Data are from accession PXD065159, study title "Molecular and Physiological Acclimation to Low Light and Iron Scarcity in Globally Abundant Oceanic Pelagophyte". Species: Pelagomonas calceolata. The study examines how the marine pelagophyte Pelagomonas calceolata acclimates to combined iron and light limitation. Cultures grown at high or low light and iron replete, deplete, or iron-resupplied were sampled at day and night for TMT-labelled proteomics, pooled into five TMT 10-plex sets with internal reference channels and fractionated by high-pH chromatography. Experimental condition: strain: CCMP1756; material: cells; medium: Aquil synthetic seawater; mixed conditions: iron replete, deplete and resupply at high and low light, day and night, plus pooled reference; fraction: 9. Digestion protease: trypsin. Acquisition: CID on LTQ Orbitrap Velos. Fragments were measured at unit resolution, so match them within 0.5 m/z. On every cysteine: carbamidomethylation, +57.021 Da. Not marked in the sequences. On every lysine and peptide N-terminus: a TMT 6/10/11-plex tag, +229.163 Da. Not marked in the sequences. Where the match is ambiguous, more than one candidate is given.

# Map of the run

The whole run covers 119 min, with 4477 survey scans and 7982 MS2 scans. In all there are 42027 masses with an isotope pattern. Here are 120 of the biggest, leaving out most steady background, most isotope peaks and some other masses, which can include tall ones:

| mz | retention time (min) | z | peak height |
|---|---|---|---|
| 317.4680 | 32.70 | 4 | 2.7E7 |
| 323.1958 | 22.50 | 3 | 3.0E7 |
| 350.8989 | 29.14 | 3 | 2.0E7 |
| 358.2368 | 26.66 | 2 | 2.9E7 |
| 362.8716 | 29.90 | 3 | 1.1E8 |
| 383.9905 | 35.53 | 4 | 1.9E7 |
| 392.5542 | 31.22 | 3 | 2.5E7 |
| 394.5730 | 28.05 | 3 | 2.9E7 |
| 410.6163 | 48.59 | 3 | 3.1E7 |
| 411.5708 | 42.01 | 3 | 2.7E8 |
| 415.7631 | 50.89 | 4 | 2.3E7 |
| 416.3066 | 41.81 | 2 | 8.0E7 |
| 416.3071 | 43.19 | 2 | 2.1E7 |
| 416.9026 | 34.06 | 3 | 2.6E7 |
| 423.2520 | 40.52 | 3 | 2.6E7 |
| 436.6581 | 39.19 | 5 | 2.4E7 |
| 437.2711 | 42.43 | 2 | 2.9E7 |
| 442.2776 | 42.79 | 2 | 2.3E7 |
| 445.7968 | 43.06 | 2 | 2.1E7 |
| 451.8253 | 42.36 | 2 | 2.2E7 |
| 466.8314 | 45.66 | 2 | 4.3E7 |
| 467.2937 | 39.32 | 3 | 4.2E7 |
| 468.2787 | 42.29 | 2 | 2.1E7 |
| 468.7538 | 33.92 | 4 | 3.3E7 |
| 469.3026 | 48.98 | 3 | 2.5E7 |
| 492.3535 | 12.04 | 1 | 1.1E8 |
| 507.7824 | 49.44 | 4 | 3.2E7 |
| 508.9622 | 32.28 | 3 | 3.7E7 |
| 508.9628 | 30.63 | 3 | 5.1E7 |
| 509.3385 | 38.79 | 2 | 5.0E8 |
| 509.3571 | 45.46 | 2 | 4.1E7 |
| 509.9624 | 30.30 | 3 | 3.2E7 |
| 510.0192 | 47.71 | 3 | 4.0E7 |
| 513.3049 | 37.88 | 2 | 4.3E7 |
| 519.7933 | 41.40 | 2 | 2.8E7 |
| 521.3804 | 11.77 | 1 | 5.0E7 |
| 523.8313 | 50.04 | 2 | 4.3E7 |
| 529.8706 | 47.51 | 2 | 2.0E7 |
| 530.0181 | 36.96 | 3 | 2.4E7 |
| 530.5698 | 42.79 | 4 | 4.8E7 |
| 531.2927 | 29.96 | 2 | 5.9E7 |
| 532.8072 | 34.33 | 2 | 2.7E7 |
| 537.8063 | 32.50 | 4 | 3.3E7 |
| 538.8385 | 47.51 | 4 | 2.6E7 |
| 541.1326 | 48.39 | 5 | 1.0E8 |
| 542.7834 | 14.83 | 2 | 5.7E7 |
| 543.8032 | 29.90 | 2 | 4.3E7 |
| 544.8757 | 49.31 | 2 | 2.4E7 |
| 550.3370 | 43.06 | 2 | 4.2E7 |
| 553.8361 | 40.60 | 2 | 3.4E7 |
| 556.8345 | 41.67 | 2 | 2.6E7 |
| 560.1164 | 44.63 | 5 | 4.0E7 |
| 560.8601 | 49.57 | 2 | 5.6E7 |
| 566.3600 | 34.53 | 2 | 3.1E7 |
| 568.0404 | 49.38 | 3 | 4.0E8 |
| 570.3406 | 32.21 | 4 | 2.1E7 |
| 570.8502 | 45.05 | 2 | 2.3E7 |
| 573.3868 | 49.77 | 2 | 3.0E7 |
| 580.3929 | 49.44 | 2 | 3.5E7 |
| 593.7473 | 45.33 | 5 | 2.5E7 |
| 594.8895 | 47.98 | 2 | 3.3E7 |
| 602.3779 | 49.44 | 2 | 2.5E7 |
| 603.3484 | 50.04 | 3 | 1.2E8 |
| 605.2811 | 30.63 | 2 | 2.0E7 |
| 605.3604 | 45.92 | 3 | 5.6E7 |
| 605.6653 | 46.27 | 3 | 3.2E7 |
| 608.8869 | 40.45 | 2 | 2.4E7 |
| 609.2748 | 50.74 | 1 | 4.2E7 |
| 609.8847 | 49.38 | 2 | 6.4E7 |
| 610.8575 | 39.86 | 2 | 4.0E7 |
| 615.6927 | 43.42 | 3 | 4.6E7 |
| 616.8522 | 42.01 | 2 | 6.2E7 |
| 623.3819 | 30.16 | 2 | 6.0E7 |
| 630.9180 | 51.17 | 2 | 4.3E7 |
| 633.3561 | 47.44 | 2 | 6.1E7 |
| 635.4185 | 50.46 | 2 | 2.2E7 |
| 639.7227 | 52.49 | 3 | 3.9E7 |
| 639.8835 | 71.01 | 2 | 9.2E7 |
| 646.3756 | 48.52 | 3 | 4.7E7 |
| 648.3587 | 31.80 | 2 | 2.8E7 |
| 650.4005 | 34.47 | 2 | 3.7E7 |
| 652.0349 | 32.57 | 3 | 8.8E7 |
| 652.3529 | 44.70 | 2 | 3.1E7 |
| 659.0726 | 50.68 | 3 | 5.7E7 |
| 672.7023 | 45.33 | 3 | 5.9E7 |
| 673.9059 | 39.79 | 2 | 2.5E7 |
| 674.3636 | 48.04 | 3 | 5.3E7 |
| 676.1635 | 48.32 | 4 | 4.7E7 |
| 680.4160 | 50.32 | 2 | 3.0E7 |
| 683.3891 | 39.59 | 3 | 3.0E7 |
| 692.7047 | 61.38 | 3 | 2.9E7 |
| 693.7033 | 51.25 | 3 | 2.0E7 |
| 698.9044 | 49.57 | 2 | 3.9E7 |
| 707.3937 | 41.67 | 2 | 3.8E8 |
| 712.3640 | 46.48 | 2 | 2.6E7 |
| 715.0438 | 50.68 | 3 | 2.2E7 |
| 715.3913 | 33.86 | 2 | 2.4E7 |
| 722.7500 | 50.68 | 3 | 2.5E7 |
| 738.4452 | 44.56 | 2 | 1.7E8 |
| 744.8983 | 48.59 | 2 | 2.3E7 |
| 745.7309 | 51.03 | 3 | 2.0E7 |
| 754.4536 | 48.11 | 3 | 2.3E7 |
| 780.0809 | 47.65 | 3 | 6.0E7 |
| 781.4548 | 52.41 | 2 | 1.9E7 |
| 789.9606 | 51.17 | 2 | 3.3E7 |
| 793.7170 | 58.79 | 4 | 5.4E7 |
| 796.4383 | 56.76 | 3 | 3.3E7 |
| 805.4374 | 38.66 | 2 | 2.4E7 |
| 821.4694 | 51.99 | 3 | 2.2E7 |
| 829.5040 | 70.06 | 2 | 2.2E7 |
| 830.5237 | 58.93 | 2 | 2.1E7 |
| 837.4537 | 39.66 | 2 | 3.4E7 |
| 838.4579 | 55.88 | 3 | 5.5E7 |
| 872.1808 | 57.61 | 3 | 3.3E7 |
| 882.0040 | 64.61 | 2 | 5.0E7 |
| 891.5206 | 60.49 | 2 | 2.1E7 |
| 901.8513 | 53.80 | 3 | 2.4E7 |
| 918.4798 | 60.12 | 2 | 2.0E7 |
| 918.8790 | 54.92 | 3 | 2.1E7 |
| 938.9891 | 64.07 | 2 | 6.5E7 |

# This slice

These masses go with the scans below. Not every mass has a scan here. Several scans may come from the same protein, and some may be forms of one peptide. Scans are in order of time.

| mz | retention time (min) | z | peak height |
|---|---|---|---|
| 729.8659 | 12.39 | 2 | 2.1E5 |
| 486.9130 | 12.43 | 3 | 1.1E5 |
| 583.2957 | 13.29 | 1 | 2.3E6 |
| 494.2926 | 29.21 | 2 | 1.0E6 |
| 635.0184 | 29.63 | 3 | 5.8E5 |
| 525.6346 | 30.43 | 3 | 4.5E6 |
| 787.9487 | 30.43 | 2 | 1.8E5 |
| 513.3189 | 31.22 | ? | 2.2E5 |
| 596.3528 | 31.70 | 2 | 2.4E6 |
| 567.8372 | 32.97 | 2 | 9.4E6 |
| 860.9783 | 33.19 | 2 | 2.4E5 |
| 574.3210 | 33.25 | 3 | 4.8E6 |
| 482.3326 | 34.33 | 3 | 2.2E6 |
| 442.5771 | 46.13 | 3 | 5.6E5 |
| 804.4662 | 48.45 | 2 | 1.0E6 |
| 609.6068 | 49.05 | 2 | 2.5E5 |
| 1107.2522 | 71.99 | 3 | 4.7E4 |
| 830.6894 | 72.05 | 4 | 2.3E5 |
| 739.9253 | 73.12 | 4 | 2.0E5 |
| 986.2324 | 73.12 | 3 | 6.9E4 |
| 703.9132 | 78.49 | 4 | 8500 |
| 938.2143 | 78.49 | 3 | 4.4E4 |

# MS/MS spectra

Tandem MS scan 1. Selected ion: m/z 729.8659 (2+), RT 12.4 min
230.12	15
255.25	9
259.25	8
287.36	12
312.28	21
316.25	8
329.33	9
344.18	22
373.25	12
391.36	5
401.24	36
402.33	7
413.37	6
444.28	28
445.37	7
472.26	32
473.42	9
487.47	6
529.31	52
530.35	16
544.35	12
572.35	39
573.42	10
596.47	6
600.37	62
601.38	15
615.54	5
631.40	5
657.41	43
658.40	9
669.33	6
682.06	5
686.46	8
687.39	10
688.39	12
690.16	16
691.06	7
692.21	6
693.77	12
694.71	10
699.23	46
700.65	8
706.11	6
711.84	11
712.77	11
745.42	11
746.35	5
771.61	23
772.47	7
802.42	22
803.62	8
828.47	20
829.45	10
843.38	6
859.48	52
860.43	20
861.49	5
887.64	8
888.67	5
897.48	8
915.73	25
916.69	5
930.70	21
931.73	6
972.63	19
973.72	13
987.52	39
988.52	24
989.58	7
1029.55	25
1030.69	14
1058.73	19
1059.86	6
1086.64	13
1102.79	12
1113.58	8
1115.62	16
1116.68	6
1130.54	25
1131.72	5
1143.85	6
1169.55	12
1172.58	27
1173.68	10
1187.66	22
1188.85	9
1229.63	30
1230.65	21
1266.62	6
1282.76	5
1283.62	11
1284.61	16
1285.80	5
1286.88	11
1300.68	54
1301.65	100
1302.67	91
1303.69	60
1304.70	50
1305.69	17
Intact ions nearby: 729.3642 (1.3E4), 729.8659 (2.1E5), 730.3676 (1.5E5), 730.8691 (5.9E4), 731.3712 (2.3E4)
What each peak is: y3 (329.33) | y6 (544.35) | y7 (631.40) | y8 (688.39) | y9 (745.42) | y10 (802.42) | y11 (859.48) | y13 (987.52) | y15 (1115.62) | y16 (1172.58) | b1 (287.36) | b2 (344.18) | b3 (401.24) | b4 (472.26) | b5 (529.31) | b6 (600.37) | b7 (657.41) | b10 (828.47) | b12 (972.63) | b13 (1029.55) | b14 (1130.54) | b15 (1187.66) | b16 (1284.61) | b11-H2O (897.48) | b14-NH3 (1113.58) | b15-H2O (1169.55) | b16-H2O (1266.62) | a1 (259.25) | a2 (316.25) | a3 (373.25) | a4 (444.28) | a6 (572.35) | a8 (686.46) | b3 M+1 (402.33) | b4 M+1 (473.42) | b5 M+1 (530.35) | b6 M+1 (601.38) | b7 M+1 (658.40) | y9 M+1 (746.35) | y10 M+1 (803.62) | b10 M+1 (829.45) | y11 M+1 (860.43) | b12 M+1 (973.72) | y13 M+1 (988.52) | b13 M+1 (1030.69) | y15 M+1 (1116.68) | b14 M+1 (1131.72) | y16 M+1 (1173.68) | b15 M+1 (1188.85) | b16 M+1 (1285.80)
Peptide: GGGAGAGGGGSGGTGPR
Probability: 99%
Source protein: MI domain-containing protein (PCAL00307_LOCUS9260, A0A6S8U452)

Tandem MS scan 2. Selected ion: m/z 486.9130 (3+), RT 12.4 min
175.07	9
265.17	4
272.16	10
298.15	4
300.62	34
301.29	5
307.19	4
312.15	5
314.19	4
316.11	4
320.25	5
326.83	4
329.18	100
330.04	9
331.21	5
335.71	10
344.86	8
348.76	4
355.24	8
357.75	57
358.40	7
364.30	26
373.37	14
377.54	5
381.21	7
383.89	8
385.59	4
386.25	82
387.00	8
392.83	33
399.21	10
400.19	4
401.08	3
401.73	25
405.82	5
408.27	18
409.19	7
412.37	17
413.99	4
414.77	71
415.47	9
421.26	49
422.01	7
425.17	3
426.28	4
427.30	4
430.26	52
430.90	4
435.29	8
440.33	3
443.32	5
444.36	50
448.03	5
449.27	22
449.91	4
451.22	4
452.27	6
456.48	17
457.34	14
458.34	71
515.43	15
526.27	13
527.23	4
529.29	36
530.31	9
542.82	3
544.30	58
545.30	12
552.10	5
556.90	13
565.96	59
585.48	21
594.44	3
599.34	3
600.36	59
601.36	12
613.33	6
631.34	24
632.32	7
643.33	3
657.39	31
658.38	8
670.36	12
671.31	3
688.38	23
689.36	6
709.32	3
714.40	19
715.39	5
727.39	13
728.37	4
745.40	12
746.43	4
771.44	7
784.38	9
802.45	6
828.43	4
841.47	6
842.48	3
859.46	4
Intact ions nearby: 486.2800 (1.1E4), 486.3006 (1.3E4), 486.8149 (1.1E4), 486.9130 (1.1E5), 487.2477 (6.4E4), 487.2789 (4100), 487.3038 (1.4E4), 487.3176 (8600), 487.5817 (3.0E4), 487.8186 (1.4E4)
The same neutral mass as scan 1, in a different charge state and at about the same time. The peaks in common include that scan's b10, y3, y6, y7, y8, y9, y10 and y11.
What each peak is: y1 (175.07) | y2 (272.16) | y3 (329.18) | y4 (430.26) | y6 (544.30) | y7 (631.34) | y8 (688.38) | y9 (745.40) | y9(2+) (373.37) | y10 (802.45) | y10(2+) (401.73) | y11 (859.46) | b5 (529.29) | b6 (600.36) | b7 (657.39) | b8 (714.40) | b8(2+) (357.75) | b9 (771.44) | b9(2+) (386.25) | b10 (828.43) | b10(2+) (414.77) | b11(2+) (458.34) | b13(2+) (515.43) | b14(2+) (565.96) | y3-NH3 (312.15) | y6-H2O (526.27) | y7-H2O (613.33) | y8-H2O (670.36) | y8-H2O(2+) (335.71) | y9-H2O (727.39) | y9-H2O(2+) (364.30) | y10-H2O (784.38) | b11-H2O(2+) (449.27) | b14-H2O(2+) (556.90) | b15-H2O(2+) (585.48) | b5 M+1 (530.31) | y6 M+1 (545.30) | b6 M+1 (601.36) | y7 M+1 (632.32) | b7 M+1 (658.38) | y8 M+1 (689.36) | b8 M+1 (715.39) | y9 M+1 (746.43)
Peptide: GGGAGAGGGGSGGTGPR
Probability: 99%
Source protein: MI domain-containing protein (PCAL00307_LOCUS9260, A0A6S8U452)

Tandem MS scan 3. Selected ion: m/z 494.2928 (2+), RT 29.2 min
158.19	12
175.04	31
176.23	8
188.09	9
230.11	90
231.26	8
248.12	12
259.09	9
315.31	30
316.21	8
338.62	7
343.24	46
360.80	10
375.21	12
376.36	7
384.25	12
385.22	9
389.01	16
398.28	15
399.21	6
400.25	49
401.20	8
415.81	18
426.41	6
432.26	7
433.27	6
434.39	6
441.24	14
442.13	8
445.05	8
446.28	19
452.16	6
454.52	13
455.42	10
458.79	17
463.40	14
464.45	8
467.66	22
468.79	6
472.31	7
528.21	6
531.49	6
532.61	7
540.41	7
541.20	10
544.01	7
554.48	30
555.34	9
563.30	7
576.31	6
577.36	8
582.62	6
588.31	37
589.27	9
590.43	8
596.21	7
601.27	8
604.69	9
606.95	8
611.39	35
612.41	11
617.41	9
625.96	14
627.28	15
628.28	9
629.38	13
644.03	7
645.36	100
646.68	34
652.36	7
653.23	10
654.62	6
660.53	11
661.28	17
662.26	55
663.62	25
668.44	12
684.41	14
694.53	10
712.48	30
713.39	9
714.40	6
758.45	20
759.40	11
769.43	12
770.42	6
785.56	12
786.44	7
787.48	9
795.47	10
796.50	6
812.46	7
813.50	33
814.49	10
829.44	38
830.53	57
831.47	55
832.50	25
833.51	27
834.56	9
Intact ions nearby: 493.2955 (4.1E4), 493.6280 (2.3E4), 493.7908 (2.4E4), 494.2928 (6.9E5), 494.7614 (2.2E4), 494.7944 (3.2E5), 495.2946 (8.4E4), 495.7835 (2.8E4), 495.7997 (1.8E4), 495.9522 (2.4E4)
What each peak is: y1 (175.04) | y4 (434.39) | y6 (588.31) | y7 (645.36) | b1 (343.24) | b2 (400.25) | b5 (611.39) | b6 (712.48) | b7 (813.50) | b7-H2O (795.47) | a1 (315.31) | b2 M+1 (401.20) | y6 M+1 (589.27) | b5 M+1 (612.41) | b6 M+1 (713.39) | b7-H2O M+1 (796.50) | b7 M+1 (814.49)
Peptide: LGPGGTTR
Probability: 80%
Source protein: MI domain-containing protein (PCAL00307_LOCUS9260, A0A6S8U452), if the peptide is right

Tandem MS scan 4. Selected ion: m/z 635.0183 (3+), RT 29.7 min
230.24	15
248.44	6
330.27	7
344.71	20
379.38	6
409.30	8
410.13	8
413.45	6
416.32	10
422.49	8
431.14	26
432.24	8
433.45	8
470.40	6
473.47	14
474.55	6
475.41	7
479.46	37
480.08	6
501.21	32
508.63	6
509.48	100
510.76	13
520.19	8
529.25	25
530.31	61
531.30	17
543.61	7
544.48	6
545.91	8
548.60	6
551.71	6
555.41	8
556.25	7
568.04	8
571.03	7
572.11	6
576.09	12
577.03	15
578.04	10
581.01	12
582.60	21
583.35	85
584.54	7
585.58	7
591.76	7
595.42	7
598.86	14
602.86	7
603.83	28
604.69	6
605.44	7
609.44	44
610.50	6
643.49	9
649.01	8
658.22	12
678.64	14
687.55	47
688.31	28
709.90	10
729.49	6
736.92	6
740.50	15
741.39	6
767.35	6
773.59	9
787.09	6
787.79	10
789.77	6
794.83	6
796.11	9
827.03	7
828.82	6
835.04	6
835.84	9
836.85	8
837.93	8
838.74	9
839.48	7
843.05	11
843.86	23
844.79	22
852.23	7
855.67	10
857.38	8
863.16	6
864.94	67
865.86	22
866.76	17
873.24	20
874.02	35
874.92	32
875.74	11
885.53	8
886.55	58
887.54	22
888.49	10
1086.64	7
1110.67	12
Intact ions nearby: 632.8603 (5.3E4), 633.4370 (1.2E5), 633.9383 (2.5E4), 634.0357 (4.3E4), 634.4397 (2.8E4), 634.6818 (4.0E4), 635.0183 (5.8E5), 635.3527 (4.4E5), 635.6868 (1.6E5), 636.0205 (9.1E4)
What each peak is: y6(2+) (509.48) | y9(2+) (687.55) | y11(2+) (773.59) | b3 (530.31) | b4 (643.49) | b6 (886.55) | b7(2+) (479.46) | b8 (1086.64) | b10(2+) (787.09) | b11(2+) (864.94) | a1 (330.27) | b3 M+1 (531.30) | b6 M+1 (887.54)
Peptide: QGDLQDAEEKRR
Probability: 95%
Source protein: Uncharacterized protein (PECAL_4P11630, A0A8J2X0R4)

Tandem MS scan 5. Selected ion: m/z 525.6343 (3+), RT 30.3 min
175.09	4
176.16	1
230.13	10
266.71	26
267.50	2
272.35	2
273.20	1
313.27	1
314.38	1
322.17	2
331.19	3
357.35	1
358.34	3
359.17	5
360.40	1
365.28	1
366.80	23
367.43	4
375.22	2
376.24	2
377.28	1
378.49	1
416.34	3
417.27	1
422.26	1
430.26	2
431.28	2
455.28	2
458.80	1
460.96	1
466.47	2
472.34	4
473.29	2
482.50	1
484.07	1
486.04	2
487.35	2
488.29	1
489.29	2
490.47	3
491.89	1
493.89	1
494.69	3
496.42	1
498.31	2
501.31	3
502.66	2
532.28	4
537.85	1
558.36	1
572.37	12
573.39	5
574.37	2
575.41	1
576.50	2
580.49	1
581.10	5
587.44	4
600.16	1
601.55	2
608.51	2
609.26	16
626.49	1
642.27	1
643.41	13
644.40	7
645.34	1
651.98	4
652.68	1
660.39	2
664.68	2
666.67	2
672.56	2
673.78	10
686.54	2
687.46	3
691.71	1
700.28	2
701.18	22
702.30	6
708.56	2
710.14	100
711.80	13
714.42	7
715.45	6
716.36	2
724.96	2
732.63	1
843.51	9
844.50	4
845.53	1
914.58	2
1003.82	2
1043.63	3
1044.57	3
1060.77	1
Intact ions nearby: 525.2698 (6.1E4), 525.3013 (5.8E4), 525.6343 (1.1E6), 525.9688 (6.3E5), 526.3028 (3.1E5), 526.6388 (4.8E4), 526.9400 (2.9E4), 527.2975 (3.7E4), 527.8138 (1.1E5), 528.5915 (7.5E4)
What each peak is: y1 (175.09) | y2(2+) (266.71) | y4(2+) (366.80) | y10(2+) (609.26) | b1 (359.17) | b2 (430.26) | b3 (501.31) | b4 (572.37) | b5 (643.41) | b7 (843.51) | b9 (1043.63) | b10(2+) (701.18)
Peptide: EAAAAAEAEKR
Probability: 99%
Source protein: Uncharacterized protein (PECAL_4P11630, A0A8J2X0R4)

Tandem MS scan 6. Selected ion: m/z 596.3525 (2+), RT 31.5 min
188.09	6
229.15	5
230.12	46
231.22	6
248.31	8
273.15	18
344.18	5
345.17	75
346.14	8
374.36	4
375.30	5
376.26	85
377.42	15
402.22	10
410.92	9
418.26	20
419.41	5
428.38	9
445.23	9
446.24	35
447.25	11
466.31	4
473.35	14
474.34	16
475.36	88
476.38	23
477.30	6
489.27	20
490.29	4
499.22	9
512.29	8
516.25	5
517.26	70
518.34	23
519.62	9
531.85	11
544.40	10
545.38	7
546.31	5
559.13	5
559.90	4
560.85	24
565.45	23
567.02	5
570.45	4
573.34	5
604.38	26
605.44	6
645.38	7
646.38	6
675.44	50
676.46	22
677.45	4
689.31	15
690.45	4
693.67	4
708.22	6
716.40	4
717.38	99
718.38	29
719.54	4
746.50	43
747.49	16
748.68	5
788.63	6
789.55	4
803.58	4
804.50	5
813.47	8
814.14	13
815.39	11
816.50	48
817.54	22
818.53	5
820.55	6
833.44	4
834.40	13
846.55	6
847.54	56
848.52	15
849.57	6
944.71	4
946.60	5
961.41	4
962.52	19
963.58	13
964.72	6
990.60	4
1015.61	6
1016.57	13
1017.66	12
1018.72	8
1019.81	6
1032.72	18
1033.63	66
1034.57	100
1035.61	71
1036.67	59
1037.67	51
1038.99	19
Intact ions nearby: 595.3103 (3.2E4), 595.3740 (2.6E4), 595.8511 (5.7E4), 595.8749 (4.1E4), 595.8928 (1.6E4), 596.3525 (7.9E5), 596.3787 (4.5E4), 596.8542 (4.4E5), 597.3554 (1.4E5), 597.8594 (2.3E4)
What each peak is: y1 (376.26) | y2 (475.36) | y3 (604.38) | y4 (675.44) | y5 (746.50) | y6 (847.54) | b1 (345.17) | b2 (446.24) | b3 (517.26) | b5 (717.38) | b6 (816.50) | b3-H2O (499.22) | a2 (418.26) | a3 (489.27) | y1 M+1 (377.42) | b2 M+1 (447.25) | y2 M+1 (476.38) | b3 M+1 (518.34) | y3 M+1 (605.44) | y4 M+1 (676.46) | b5 M+1 (718.38) | y5 M+1 (747.49) | b6 M+1 (817.54) | y6 M+1 (848.52)
Peptide: DTAAEVK
Probability: 95%
Source protein: Uncharacterized protein (PECAL_4P11630, A0A8J2X0R4)

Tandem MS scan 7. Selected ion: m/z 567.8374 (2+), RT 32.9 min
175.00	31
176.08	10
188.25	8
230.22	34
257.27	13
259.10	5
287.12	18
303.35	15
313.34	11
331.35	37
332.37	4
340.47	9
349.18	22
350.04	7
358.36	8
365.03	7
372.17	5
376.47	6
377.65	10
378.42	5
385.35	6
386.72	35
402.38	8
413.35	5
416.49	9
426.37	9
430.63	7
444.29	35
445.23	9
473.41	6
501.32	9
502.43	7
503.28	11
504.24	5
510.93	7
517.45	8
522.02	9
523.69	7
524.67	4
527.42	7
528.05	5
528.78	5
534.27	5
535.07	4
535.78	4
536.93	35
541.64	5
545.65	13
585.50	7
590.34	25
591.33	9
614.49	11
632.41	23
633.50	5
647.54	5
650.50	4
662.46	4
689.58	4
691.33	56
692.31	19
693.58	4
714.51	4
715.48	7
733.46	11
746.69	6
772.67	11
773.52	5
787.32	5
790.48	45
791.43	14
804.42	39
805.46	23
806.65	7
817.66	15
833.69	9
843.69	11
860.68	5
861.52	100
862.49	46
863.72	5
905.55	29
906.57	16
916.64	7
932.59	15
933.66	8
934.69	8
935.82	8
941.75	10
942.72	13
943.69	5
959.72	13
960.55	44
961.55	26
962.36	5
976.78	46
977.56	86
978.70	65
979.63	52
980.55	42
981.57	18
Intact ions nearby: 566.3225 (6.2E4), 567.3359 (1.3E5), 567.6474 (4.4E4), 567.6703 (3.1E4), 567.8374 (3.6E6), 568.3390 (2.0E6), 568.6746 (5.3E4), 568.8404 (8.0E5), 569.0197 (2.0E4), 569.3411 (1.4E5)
What each peak is: y1 (175.00) | y4 (402.38) | y5 (503.28) | y6 (590.34) | y7 (691.33) | y8 (804.42) | b1 (331.35) | b2 (444.29) | b4 (632.41) | b5 (733.46) | b6 (790.48) | b7 (861.52) | b8 (960.55) | b2-H2O (426.37) | b3-H2O (527.42) | b5-H2O (715.48) | a3 (517.45) | a8 (932.59) | b2 M+1 (445.23) | y6 M+1 (591.33) | b4 M+1 (633.50) | y7 M+1 (692.31) | b6 M+1 (791.43) | y8 M+1 (805.46) | b7 M+1 (862.49) | b8 M+1 (961.55)
Peptide: TLTSTGAVR
Probability: 99%
Source protein: AMP-dependent synthetase/ligase domain-containing protein (PCAL00307_LOCUS2337, A0A7S3ZLE2)

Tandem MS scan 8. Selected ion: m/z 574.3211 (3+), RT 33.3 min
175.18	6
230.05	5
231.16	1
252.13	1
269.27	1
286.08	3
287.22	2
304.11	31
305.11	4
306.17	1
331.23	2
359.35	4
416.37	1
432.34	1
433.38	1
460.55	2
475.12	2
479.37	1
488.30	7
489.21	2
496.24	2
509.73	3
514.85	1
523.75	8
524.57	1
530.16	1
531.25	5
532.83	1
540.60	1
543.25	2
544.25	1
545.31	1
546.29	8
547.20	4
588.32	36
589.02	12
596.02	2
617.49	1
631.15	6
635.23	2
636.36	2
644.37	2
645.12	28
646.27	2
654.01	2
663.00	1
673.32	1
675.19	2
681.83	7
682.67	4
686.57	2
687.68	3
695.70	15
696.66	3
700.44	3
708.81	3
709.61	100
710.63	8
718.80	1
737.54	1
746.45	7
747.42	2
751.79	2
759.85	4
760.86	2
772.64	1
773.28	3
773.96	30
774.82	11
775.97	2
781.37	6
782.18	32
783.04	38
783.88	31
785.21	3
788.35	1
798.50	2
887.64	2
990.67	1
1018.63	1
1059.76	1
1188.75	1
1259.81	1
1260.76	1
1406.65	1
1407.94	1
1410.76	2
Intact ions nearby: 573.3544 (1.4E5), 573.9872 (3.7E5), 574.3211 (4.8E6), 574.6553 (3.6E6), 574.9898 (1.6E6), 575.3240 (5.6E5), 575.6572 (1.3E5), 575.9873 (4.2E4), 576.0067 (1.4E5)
What each peak is: y1 (175.18) | y2 (304.11) | y4 (546.29) | y6 (746.45) | y10(2+) (681.83) | b1 (359.35) | b3 (531.25) | b5(2+) (488.30) | b6(2+) (523.75) | b7(2+) (588.32) | b8(2+) (645.12) | b9(2+) (709.61) | b10(2+) (773.96) | y2-H2O (286.08) | b9-H2O(2+) (700.44) | y6 M+1 (747.42)
Peptide: ETASKAELEER
Probability: 99%
Source protein: Uncharacterized protein (PECAL_4P11630, A0A8J2X0R4)

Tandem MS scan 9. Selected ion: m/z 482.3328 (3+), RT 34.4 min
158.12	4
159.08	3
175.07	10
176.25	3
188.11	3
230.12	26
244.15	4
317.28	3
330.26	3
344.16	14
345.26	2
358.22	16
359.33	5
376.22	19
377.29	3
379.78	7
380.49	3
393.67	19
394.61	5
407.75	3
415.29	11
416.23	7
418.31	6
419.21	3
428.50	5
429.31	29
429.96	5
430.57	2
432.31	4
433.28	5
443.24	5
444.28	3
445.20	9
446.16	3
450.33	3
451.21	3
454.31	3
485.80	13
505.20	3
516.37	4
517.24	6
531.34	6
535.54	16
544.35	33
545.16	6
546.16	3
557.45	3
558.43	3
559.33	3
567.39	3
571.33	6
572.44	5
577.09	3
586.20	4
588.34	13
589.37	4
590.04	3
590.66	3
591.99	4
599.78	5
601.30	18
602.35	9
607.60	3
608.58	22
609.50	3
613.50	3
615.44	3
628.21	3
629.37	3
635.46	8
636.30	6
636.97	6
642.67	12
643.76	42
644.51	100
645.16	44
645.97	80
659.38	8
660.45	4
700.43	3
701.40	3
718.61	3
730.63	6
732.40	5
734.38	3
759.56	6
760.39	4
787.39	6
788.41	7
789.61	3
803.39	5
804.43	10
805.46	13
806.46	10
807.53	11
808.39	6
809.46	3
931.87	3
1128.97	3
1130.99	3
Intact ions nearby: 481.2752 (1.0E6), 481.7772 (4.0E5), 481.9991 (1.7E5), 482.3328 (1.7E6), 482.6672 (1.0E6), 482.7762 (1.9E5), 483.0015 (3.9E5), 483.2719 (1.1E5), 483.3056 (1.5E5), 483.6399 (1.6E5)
What each peak is: y1 (376.22) | y3 (588.34) | y4 (659.38) | y6(2+) (544.35) | b3(2+) (393.67) | b4(2+) (429.31) | b5(2+) (485.80) | b6(2+) (535.54) | y1 M+1 (377.29) | y3 M+1 (589.37) | y4 M+1 (660.45)
Peptide: QKAALVK
Probability: 90%
Lower-ranked matches: QKAAIVK, 5%
The I/L forms fit the peaks equally well.
Source protein: Large ribosomal subunit protein eL14 domain-containing protein (PECAL_4P05390, A0A8J2SUJ1)

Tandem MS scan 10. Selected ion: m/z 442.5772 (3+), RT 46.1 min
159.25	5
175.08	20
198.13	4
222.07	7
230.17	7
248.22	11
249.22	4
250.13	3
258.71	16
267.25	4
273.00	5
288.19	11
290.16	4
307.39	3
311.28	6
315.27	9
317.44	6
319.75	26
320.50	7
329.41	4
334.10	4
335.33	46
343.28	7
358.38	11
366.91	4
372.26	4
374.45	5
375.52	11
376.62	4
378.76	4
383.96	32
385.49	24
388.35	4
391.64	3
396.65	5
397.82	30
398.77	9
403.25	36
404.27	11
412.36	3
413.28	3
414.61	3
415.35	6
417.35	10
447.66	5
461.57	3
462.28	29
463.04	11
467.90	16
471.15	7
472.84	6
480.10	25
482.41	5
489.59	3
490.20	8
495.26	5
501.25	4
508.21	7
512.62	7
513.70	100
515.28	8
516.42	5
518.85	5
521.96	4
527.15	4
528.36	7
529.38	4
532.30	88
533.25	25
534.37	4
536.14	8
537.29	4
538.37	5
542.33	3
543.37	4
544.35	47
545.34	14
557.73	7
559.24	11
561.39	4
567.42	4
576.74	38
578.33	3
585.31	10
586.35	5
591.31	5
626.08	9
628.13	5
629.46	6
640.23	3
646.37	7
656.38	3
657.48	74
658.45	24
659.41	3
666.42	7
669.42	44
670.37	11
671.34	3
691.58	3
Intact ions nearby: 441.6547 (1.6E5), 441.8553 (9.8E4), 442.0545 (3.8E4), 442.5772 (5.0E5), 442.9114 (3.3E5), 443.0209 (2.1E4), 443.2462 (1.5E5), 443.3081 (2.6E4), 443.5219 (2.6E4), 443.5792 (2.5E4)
What each peak is: y1 (175.08) | y2 (290.16) | y3 (403.25) | y4 (532.30) | y5 (669.42) | y5(2+) (335.33) | b1 (358.38) | b2 (544.35) | b3 (657.48) | b4(2+) (397.82) | b5(2+) (462.28) | b7(2+) (576.74) | a3 (629.46) | y3 M+1 (404.27) | y4 M+1 (533.25) | b2 M+1 (545.34) | b3 M+1 (658.45) | y5 M+1 (670.37)
Peptide: QWLHEIDR
Probability: 99%
Source protein: Uncharacterized protein (PCAL00307_LOCUS5367, A0A6U1KLQ8)

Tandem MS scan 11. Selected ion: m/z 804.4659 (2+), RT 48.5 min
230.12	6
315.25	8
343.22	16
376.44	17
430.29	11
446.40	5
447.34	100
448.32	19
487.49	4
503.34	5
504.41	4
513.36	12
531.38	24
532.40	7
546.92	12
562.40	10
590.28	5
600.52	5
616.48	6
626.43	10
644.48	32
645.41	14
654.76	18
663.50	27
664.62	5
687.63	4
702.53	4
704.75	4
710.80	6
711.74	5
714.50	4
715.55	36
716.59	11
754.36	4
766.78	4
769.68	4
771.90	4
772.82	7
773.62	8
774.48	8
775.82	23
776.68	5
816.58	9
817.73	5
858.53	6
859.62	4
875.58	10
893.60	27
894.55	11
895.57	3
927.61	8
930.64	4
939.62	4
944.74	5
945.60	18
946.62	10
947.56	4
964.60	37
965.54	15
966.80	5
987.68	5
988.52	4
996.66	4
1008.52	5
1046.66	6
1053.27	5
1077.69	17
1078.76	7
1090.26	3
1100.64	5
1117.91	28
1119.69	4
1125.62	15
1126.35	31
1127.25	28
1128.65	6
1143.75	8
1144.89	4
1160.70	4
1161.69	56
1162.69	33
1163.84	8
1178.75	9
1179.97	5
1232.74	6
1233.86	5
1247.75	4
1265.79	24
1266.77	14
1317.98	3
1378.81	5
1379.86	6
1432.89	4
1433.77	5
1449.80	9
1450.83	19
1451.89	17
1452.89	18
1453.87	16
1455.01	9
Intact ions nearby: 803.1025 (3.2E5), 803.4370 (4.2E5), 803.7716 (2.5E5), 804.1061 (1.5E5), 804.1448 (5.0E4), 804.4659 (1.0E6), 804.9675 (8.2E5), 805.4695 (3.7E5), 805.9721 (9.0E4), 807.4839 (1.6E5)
What each peak is: y1 (376.44) | y3 (562.40) | y4 (663.50) | y6 (893.60) | y7 (964.60) | y8 (1077.69) | y9 (1178.75) | y10 (1265.79) | b1 (343.22) | b2 (430.29) | b3 (531.38) | b4 (644.48) | b5 (715.55) | b6 (816.58) | b7 (945.60) | b8 (1046.66) | b9 (1161.69) | b10 (1232.74) | y5-H2O (774.48) | y6-H2O (875.58) | y9-H2O (1160.70) | y10-H2O (1247.75) | b3-H2O (513.36) | b4-H2O (626.43) | b7-H2O (927.61) | b9-H2O (1143.75) | a1 (315.25) | a3 (503.34) | a4 (616.48) | y2 or y6(2+) (447.34) | b3 M+1 (532.40) | y4 M+1 (664.62) | b5 M+1 (716.59) | b6 M+1 (817.73) | y6 M+1 (894.55) | y7 M+1 (965.54) | y8 M+1 (1078.76) | b9-H2O M+1 (1144.89) | b9 M+1 (1162.69) | b10 M+1 (1233.86) | y10 M+1 (1266.77)
Peptide: LSTLATETDAK
Probability: 99%
Source protein: Uncharacterized protein (PECAL_4P11630, A0A8J2X0R4)

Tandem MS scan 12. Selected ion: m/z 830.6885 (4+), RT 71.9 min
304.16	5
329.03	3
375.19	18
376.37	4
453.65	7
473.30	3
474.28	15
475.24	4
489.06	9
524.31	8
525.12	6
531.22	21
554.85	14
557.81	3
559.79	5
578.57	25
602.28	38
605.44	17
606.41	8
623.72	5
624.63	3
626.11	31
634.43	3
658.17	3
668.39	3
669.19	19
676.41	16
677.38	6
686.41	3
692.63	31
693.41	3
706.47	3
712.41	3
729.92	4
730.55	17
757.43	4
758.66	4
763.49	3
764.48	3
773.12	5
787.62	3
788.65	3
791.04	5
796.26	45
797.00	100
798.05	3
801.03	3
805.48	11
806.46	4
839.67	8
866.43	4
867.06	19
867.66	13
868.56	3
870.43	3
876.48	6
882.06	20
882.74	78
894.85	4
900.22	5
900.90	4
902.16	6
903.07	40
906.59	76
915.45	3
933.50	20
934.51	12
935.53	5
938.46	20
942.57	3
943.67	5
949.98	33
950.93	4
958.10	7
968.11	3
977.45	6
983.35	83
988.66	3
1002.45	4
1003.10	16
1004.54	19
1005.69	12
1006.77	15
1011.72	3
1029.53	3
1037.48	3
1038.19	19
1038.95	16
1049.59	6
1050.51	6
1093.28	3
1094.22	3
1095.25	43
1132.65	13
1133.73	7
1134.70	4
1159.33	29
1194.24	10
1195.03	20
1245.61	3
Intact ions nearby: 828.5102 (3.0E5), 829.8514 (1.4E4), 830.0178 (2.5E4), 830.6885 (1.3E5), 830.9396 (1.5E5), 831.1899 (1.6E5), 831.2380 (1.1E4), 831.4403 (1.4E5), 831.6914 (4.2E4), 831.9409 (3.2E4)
What each peak is: y2 (304.16) | y3 (375.19) | y4 (474.28) | y5 (605.44) | y6 (676.41) | y7 (805.48) | y8 (933.50) | y9 (1004.54) | y10 (1132.65) | y11 (1245.61) | b4 (634.43) | b5 (763.49) | b8(2+) (489.06) | b12(2+) (796.26) | b14(2+) (867.06) | b16(2+) (938.46) | b18(2+) (1038.19) | b21(2+) (1194.24) | y8-H2O (915.45) | y3 M+1 (376.37) | y4 M+1 (475.24) | y5 M+1 (606.41) | y6 M+1 (677.38) | y7 M+1 (806.46) | y8 M+1 (934.51) | y9 M+1 (1005.69) | y10 M+1 (1133.73)
Peptide: FSAVEAAAAADKAAAAEALQAQEAMVAER
Probability: 99%
Source protein: Uncharacterized protein (PECAL_4P11630, A0A8J2X0R4)

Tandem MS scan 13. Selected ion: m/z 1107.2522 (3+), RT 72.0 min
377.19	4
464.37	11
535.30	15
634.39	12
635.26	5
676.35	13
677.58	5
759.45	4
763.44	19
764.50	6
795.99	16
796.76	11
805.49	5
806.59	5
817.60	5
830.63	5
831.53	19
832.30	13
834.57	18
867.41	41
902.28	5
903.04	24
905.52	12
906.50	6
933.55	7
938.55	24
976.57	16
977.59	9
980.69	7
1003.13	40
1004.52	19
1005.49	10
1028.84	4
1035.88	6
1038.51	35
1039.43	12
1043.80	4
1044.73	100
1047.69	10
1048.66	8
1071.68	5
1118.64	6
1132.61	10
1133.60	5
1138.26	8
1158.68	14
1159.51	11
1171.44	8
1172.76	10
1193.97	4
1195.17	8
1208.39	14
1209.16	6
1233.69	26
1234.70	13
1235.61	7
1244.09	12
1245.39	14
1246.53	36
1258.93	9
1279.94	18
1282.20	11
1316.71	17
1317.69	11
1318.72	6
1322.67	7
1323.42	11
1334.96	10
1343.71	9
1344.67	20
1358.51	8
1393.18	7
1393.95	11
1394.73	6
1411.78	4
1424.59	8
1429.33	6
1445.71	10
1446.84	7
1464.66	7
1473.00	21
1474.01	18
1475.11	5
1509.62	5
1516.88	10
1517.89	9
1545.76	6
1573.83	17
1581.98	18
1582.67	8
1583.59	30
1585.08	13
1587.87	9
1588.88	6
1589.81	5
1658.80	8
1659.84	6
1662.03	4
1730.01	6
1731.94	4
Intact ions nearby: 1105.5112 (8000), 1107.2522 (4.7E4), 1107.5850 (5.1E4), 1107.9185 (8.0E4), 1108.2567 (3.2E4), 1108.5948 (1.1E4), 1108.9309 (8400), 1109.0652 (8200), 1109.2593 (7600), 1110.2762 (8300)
Same neutral mass as scan 12, in a different charge state and at about the same time. Shared peaks include that scan's b12(2+), b14(2+), b18(2+), y6, y7, y8, y9 and y10.
What each peak is: y6 (676.35) | y7 (805.49) | y8 (933.55) | y9 (1004.52) | y10 (1132.61) | y12 (1316.71) | y13 (1445.71) | y14 (1516.88) | y15 (1587.87) | y16 (1658.80) | y17 (1730.01) | y21(2+) (1172.76) | y22(2+) (1208.39) | y23(2+) (1244.09) | y25(2+) (1343.71) | y26(2+) (1393.18) | b1 (377.19) | b2 (464.37) | b3 (535.30) | b4 (634.39) | b5 (763.44) | b6 (834.57) | b7 (905.52) | b8 (976.57) | b9 (1047.69) | b10 (1118.64) | b11 (1233.69) | b12(2+) (795.99) | b13 (1662.03) | b13(2+) (831.53) | b14(2+) (867.41) | b18(2+) (1038.51) | b20(2+) (1158.68) | b23(2+) (1322.67) | b24(2+) (1358.51) | b4 M+1 (635.26) | b5 M+1 (764.50) | b7 M+1 (906.50) | b8 M+1 (977.59) | y9 M+1 (1005.49) | b9 M+1 (1048.66) | y10 M+1 (1133.60) | b11 M+1 (1234.70) | y12 M+1 (1317.69) | y13 M+1 (1446.84) | y14 M+1 (1517.89) | y15 M+1 (1588.88) | y16 M+1 (1659.84)
Peptide: FSAVEAAAAADKAAAAEALQAQEAMVAER
Probability: 99%
Source protein: Uncharacterized protein (PECAL_4P11630, A0A8J2X0R4)

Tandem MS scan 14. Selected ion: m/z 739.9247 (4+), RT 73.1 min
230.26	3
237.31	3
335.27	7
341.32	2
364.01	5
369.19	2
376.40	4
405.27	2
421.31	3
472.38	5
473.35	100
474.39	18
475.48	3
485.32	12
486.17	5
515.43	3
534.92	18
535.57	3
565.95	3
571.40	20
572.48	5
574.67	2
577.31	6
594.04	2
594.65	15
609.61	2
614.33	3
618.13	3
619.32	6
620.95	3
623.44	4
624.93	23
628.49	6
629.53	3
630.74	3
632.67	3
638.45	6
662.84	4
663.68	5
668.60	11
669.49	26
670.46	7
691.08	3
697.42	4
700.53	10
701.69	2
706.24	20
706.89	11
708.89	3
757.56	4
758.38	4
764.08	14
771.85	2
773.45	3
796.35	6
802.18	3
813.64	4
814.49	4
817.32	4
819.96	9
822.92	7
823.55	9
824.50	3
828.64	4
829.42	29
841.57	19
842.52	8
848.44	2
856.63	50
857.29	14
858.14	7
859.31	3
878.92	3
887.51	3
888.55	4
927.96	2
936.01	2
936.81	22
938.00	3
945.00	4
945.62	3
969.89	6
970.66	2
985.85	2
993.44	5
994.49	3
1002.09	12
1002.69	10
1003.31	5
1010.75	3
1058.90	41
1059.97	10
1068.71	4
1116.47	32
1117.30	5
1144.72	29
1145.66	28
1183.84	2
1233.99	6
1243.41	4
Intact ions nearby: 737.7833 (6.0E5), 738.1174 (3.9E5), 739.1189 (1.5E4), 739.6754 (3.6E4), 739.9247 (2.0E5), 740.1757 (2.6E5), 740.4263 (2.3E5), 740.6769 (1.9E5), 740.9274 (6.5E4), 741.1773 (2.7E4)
What each peak is: y1 (376.40) | y2 (473.35) | y4 (669.49) | y6 (841.57) | b3 (515.43) | b4 (628.49) | b7(2+) (485.32) | b9 (1183.84) | b13(2+) (936.81) | b14(2+) (1002.09) | b15(2+) (1058.90) | b16(2+) (1116.47) | b17(2+) (1144.72) | y6-H2O (823.55) | b6 or b12(2+) (856.63) | y2 M+1 (474.39) | b4 M+1 (629.53) | y4 M+1 (670.46) | y6 M+1 (842.52)
Peptide: LATIIDIVDGNKCMIDGPVPK
Probability: 99%
Source protein: Large ribosomal subunit protein eL14 domain-containing protein (PECAL_4P05390, A0A8J2SUJ1)

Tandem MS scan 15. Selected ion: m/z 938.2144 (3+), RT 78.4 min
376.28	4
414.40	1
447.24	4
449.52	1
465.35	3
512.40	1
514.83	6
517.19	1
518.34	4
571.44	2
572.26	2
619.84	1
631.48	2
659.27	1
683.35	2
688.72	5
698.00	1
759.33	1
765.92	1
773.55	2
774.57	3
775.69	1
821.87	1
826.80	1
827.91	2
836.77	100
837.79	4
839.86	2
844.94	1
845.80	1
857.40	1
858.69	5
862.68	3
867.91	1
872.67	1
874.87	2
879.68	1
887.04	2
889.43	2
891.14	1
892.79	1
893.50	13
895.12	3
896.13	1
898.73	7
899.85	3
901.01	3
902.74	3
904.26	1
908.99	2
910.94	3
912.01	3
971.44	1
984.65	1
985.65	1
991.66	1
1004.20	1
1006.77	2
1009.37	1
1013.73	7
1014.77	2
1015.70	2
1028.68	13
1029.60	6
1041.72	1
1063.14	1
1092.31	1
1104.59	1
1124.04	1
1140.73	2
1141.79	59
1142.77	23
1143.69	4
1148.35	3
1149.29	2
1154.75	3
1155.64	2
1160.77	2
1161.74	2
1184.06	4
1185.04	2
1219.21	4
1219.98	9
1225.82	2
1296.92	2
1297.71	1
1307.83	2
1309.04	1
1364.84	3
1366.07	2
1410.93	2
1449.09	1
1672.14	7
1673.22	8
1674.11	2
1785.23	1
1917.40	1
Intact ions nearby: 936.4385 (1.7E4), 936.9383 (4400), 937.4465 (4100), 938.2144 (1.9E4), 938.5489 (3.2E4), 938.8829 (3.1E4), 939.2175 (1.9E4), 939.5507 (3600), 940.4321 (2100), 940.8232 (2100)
What each peak is: y1 (376.28) | y2 (447.24) | y3 (518.34) | y5 (688.72) | y7 (898.73) | y8 (1013.73) | y9 (1160.77) | y10 (1307.83) | y11 (1364.84) | y11(2+) (683.35) | y14 (1672.14) | y14(2+) (836.77) | y15(2+) (893.50) | b8 (1028.68) | b9 (1141.79) | b20(2+) (1148.35) | b21(2+) (1184.06) | b22(2+) (1219.21) | y7 M+1 (899.85) | y8 M+1 (1014.77) | b8 M+1 (1029.60) | y14 M+1 (1673.22)
Peptide: ALDTELGVLPPLGFFDPLGLAAK
Probability: 99%
Source protein: Uncharacterized protein (PCAL00307_LOCUS7728, A0A7S3ZSM7)

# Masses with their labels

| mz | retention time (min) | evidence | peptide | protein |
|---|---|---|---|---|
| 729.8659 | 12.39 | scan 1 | GGGAGAGGGGSGGTGPR | MI domain-containing protein (A0A6S8U452) |
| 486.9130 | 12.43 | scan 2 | GGGAGAGGGGSGGTGPR | MI domain-containing protein (A0A6S8U452) |
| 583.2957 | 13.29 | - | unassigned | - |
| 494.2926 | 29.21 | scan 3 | LGPGGTTR (uncertain) | MI domain-containing protein (A0A6S8U452), if the peptide is right |
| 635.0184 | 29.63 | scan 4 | QGDLQDAEEKRR | Uncharacterized protein (A0A8J2X0R4) |
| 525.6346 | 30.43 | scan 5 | EAAAAAEAEKR | Uncharacterized protein (A0A8J2X0R4) |
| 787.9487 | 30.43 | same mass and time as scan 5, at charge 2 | EAAAAAEAEKR | Uncharacterized protein (A0A8J2X0R4) |
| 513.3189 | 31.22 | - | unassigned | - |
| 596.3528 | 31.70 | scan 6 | DTAAEVK | Uncharacterized protein (A0A8J2X0R4) |
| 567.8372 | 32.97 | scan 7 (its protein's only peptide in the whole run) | TLTSTGAVR | AMP-dependent synthetase/ligase domain-containing protein (A0A7S3ZLE2) (rests on one peptide) |
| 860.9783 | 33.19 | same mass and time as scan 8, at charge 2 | ETASKAELEER | Uncharacterized protein (A0A8J2X0R4) |
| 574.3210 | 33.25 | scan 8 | ETASKAELEER | Uncharacterized protein (A0A8J2X0R4) |
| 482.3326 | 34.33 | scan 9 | QKAALVK | Large ribosomal subunit protein eL14 domain-containing protein (A0A8J2SUJ1) |
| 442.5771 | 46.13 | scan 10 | QWLHEIDR | Uncharacterized protein (A0A6U1KLQ8) |
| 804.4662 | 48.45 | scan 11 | LSTLATETDAK | Uncharacterized protein (A0A8J2X0R4) |
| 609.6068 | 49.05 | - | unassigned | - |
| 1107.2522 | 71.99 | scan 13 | FSAVEAAAAADKAAAAEALQAQEAMVAER | Uncharacterized protein (A0A8J2X0R4) |
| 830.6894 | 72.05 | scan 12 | FSAVEAAAAADKAAAAEALQAQEAMVAER | Uncharacterized protein (A0A8J2X0R4) |
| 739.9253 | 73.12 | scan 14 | LATIIDIVDGNKCMIDGPVPK | Large ribosomal subunit protein eL14 domain-containing protein (A0A8J2SUJ1) |
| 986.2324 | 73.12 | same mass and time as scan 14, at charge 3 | LATIIDIVDGNKCMIDGPVPK | Large ribosomal subunit protein eL14 domain-containing protein (A0A8J2SUJ1) |
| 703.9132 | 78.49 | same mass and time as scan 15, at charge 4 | ALDTELGVLPPLGFFDPLGLAAK | Uncharacterized protein (A0A7S3ZSM7) |
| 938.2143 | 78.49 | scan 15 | ALDTELGVLPPLGFFDPLGLAAK | Uncharacterized protein (A0A7S3ZSM7) |

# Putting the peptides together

- Scans 4, 5, 6, 8, 11, 12 and 13: 6 peptides of Uncharacterized protein (PECAL_4P11630, A0A8J2X0R4). These scans cover residues 274-302, 501-512, 564-574, 1033-1043, 1073-1083 and 1159-1165 of its 1179 residues.
- Scans 9 and 14: 2 peptides of Large ribosomal subunit protein eL14 domain-containing protein (PECAL_4P05390, A0A8J2SUJ1). These scans cover residues 28-48 and 124-130 of its 136 residues.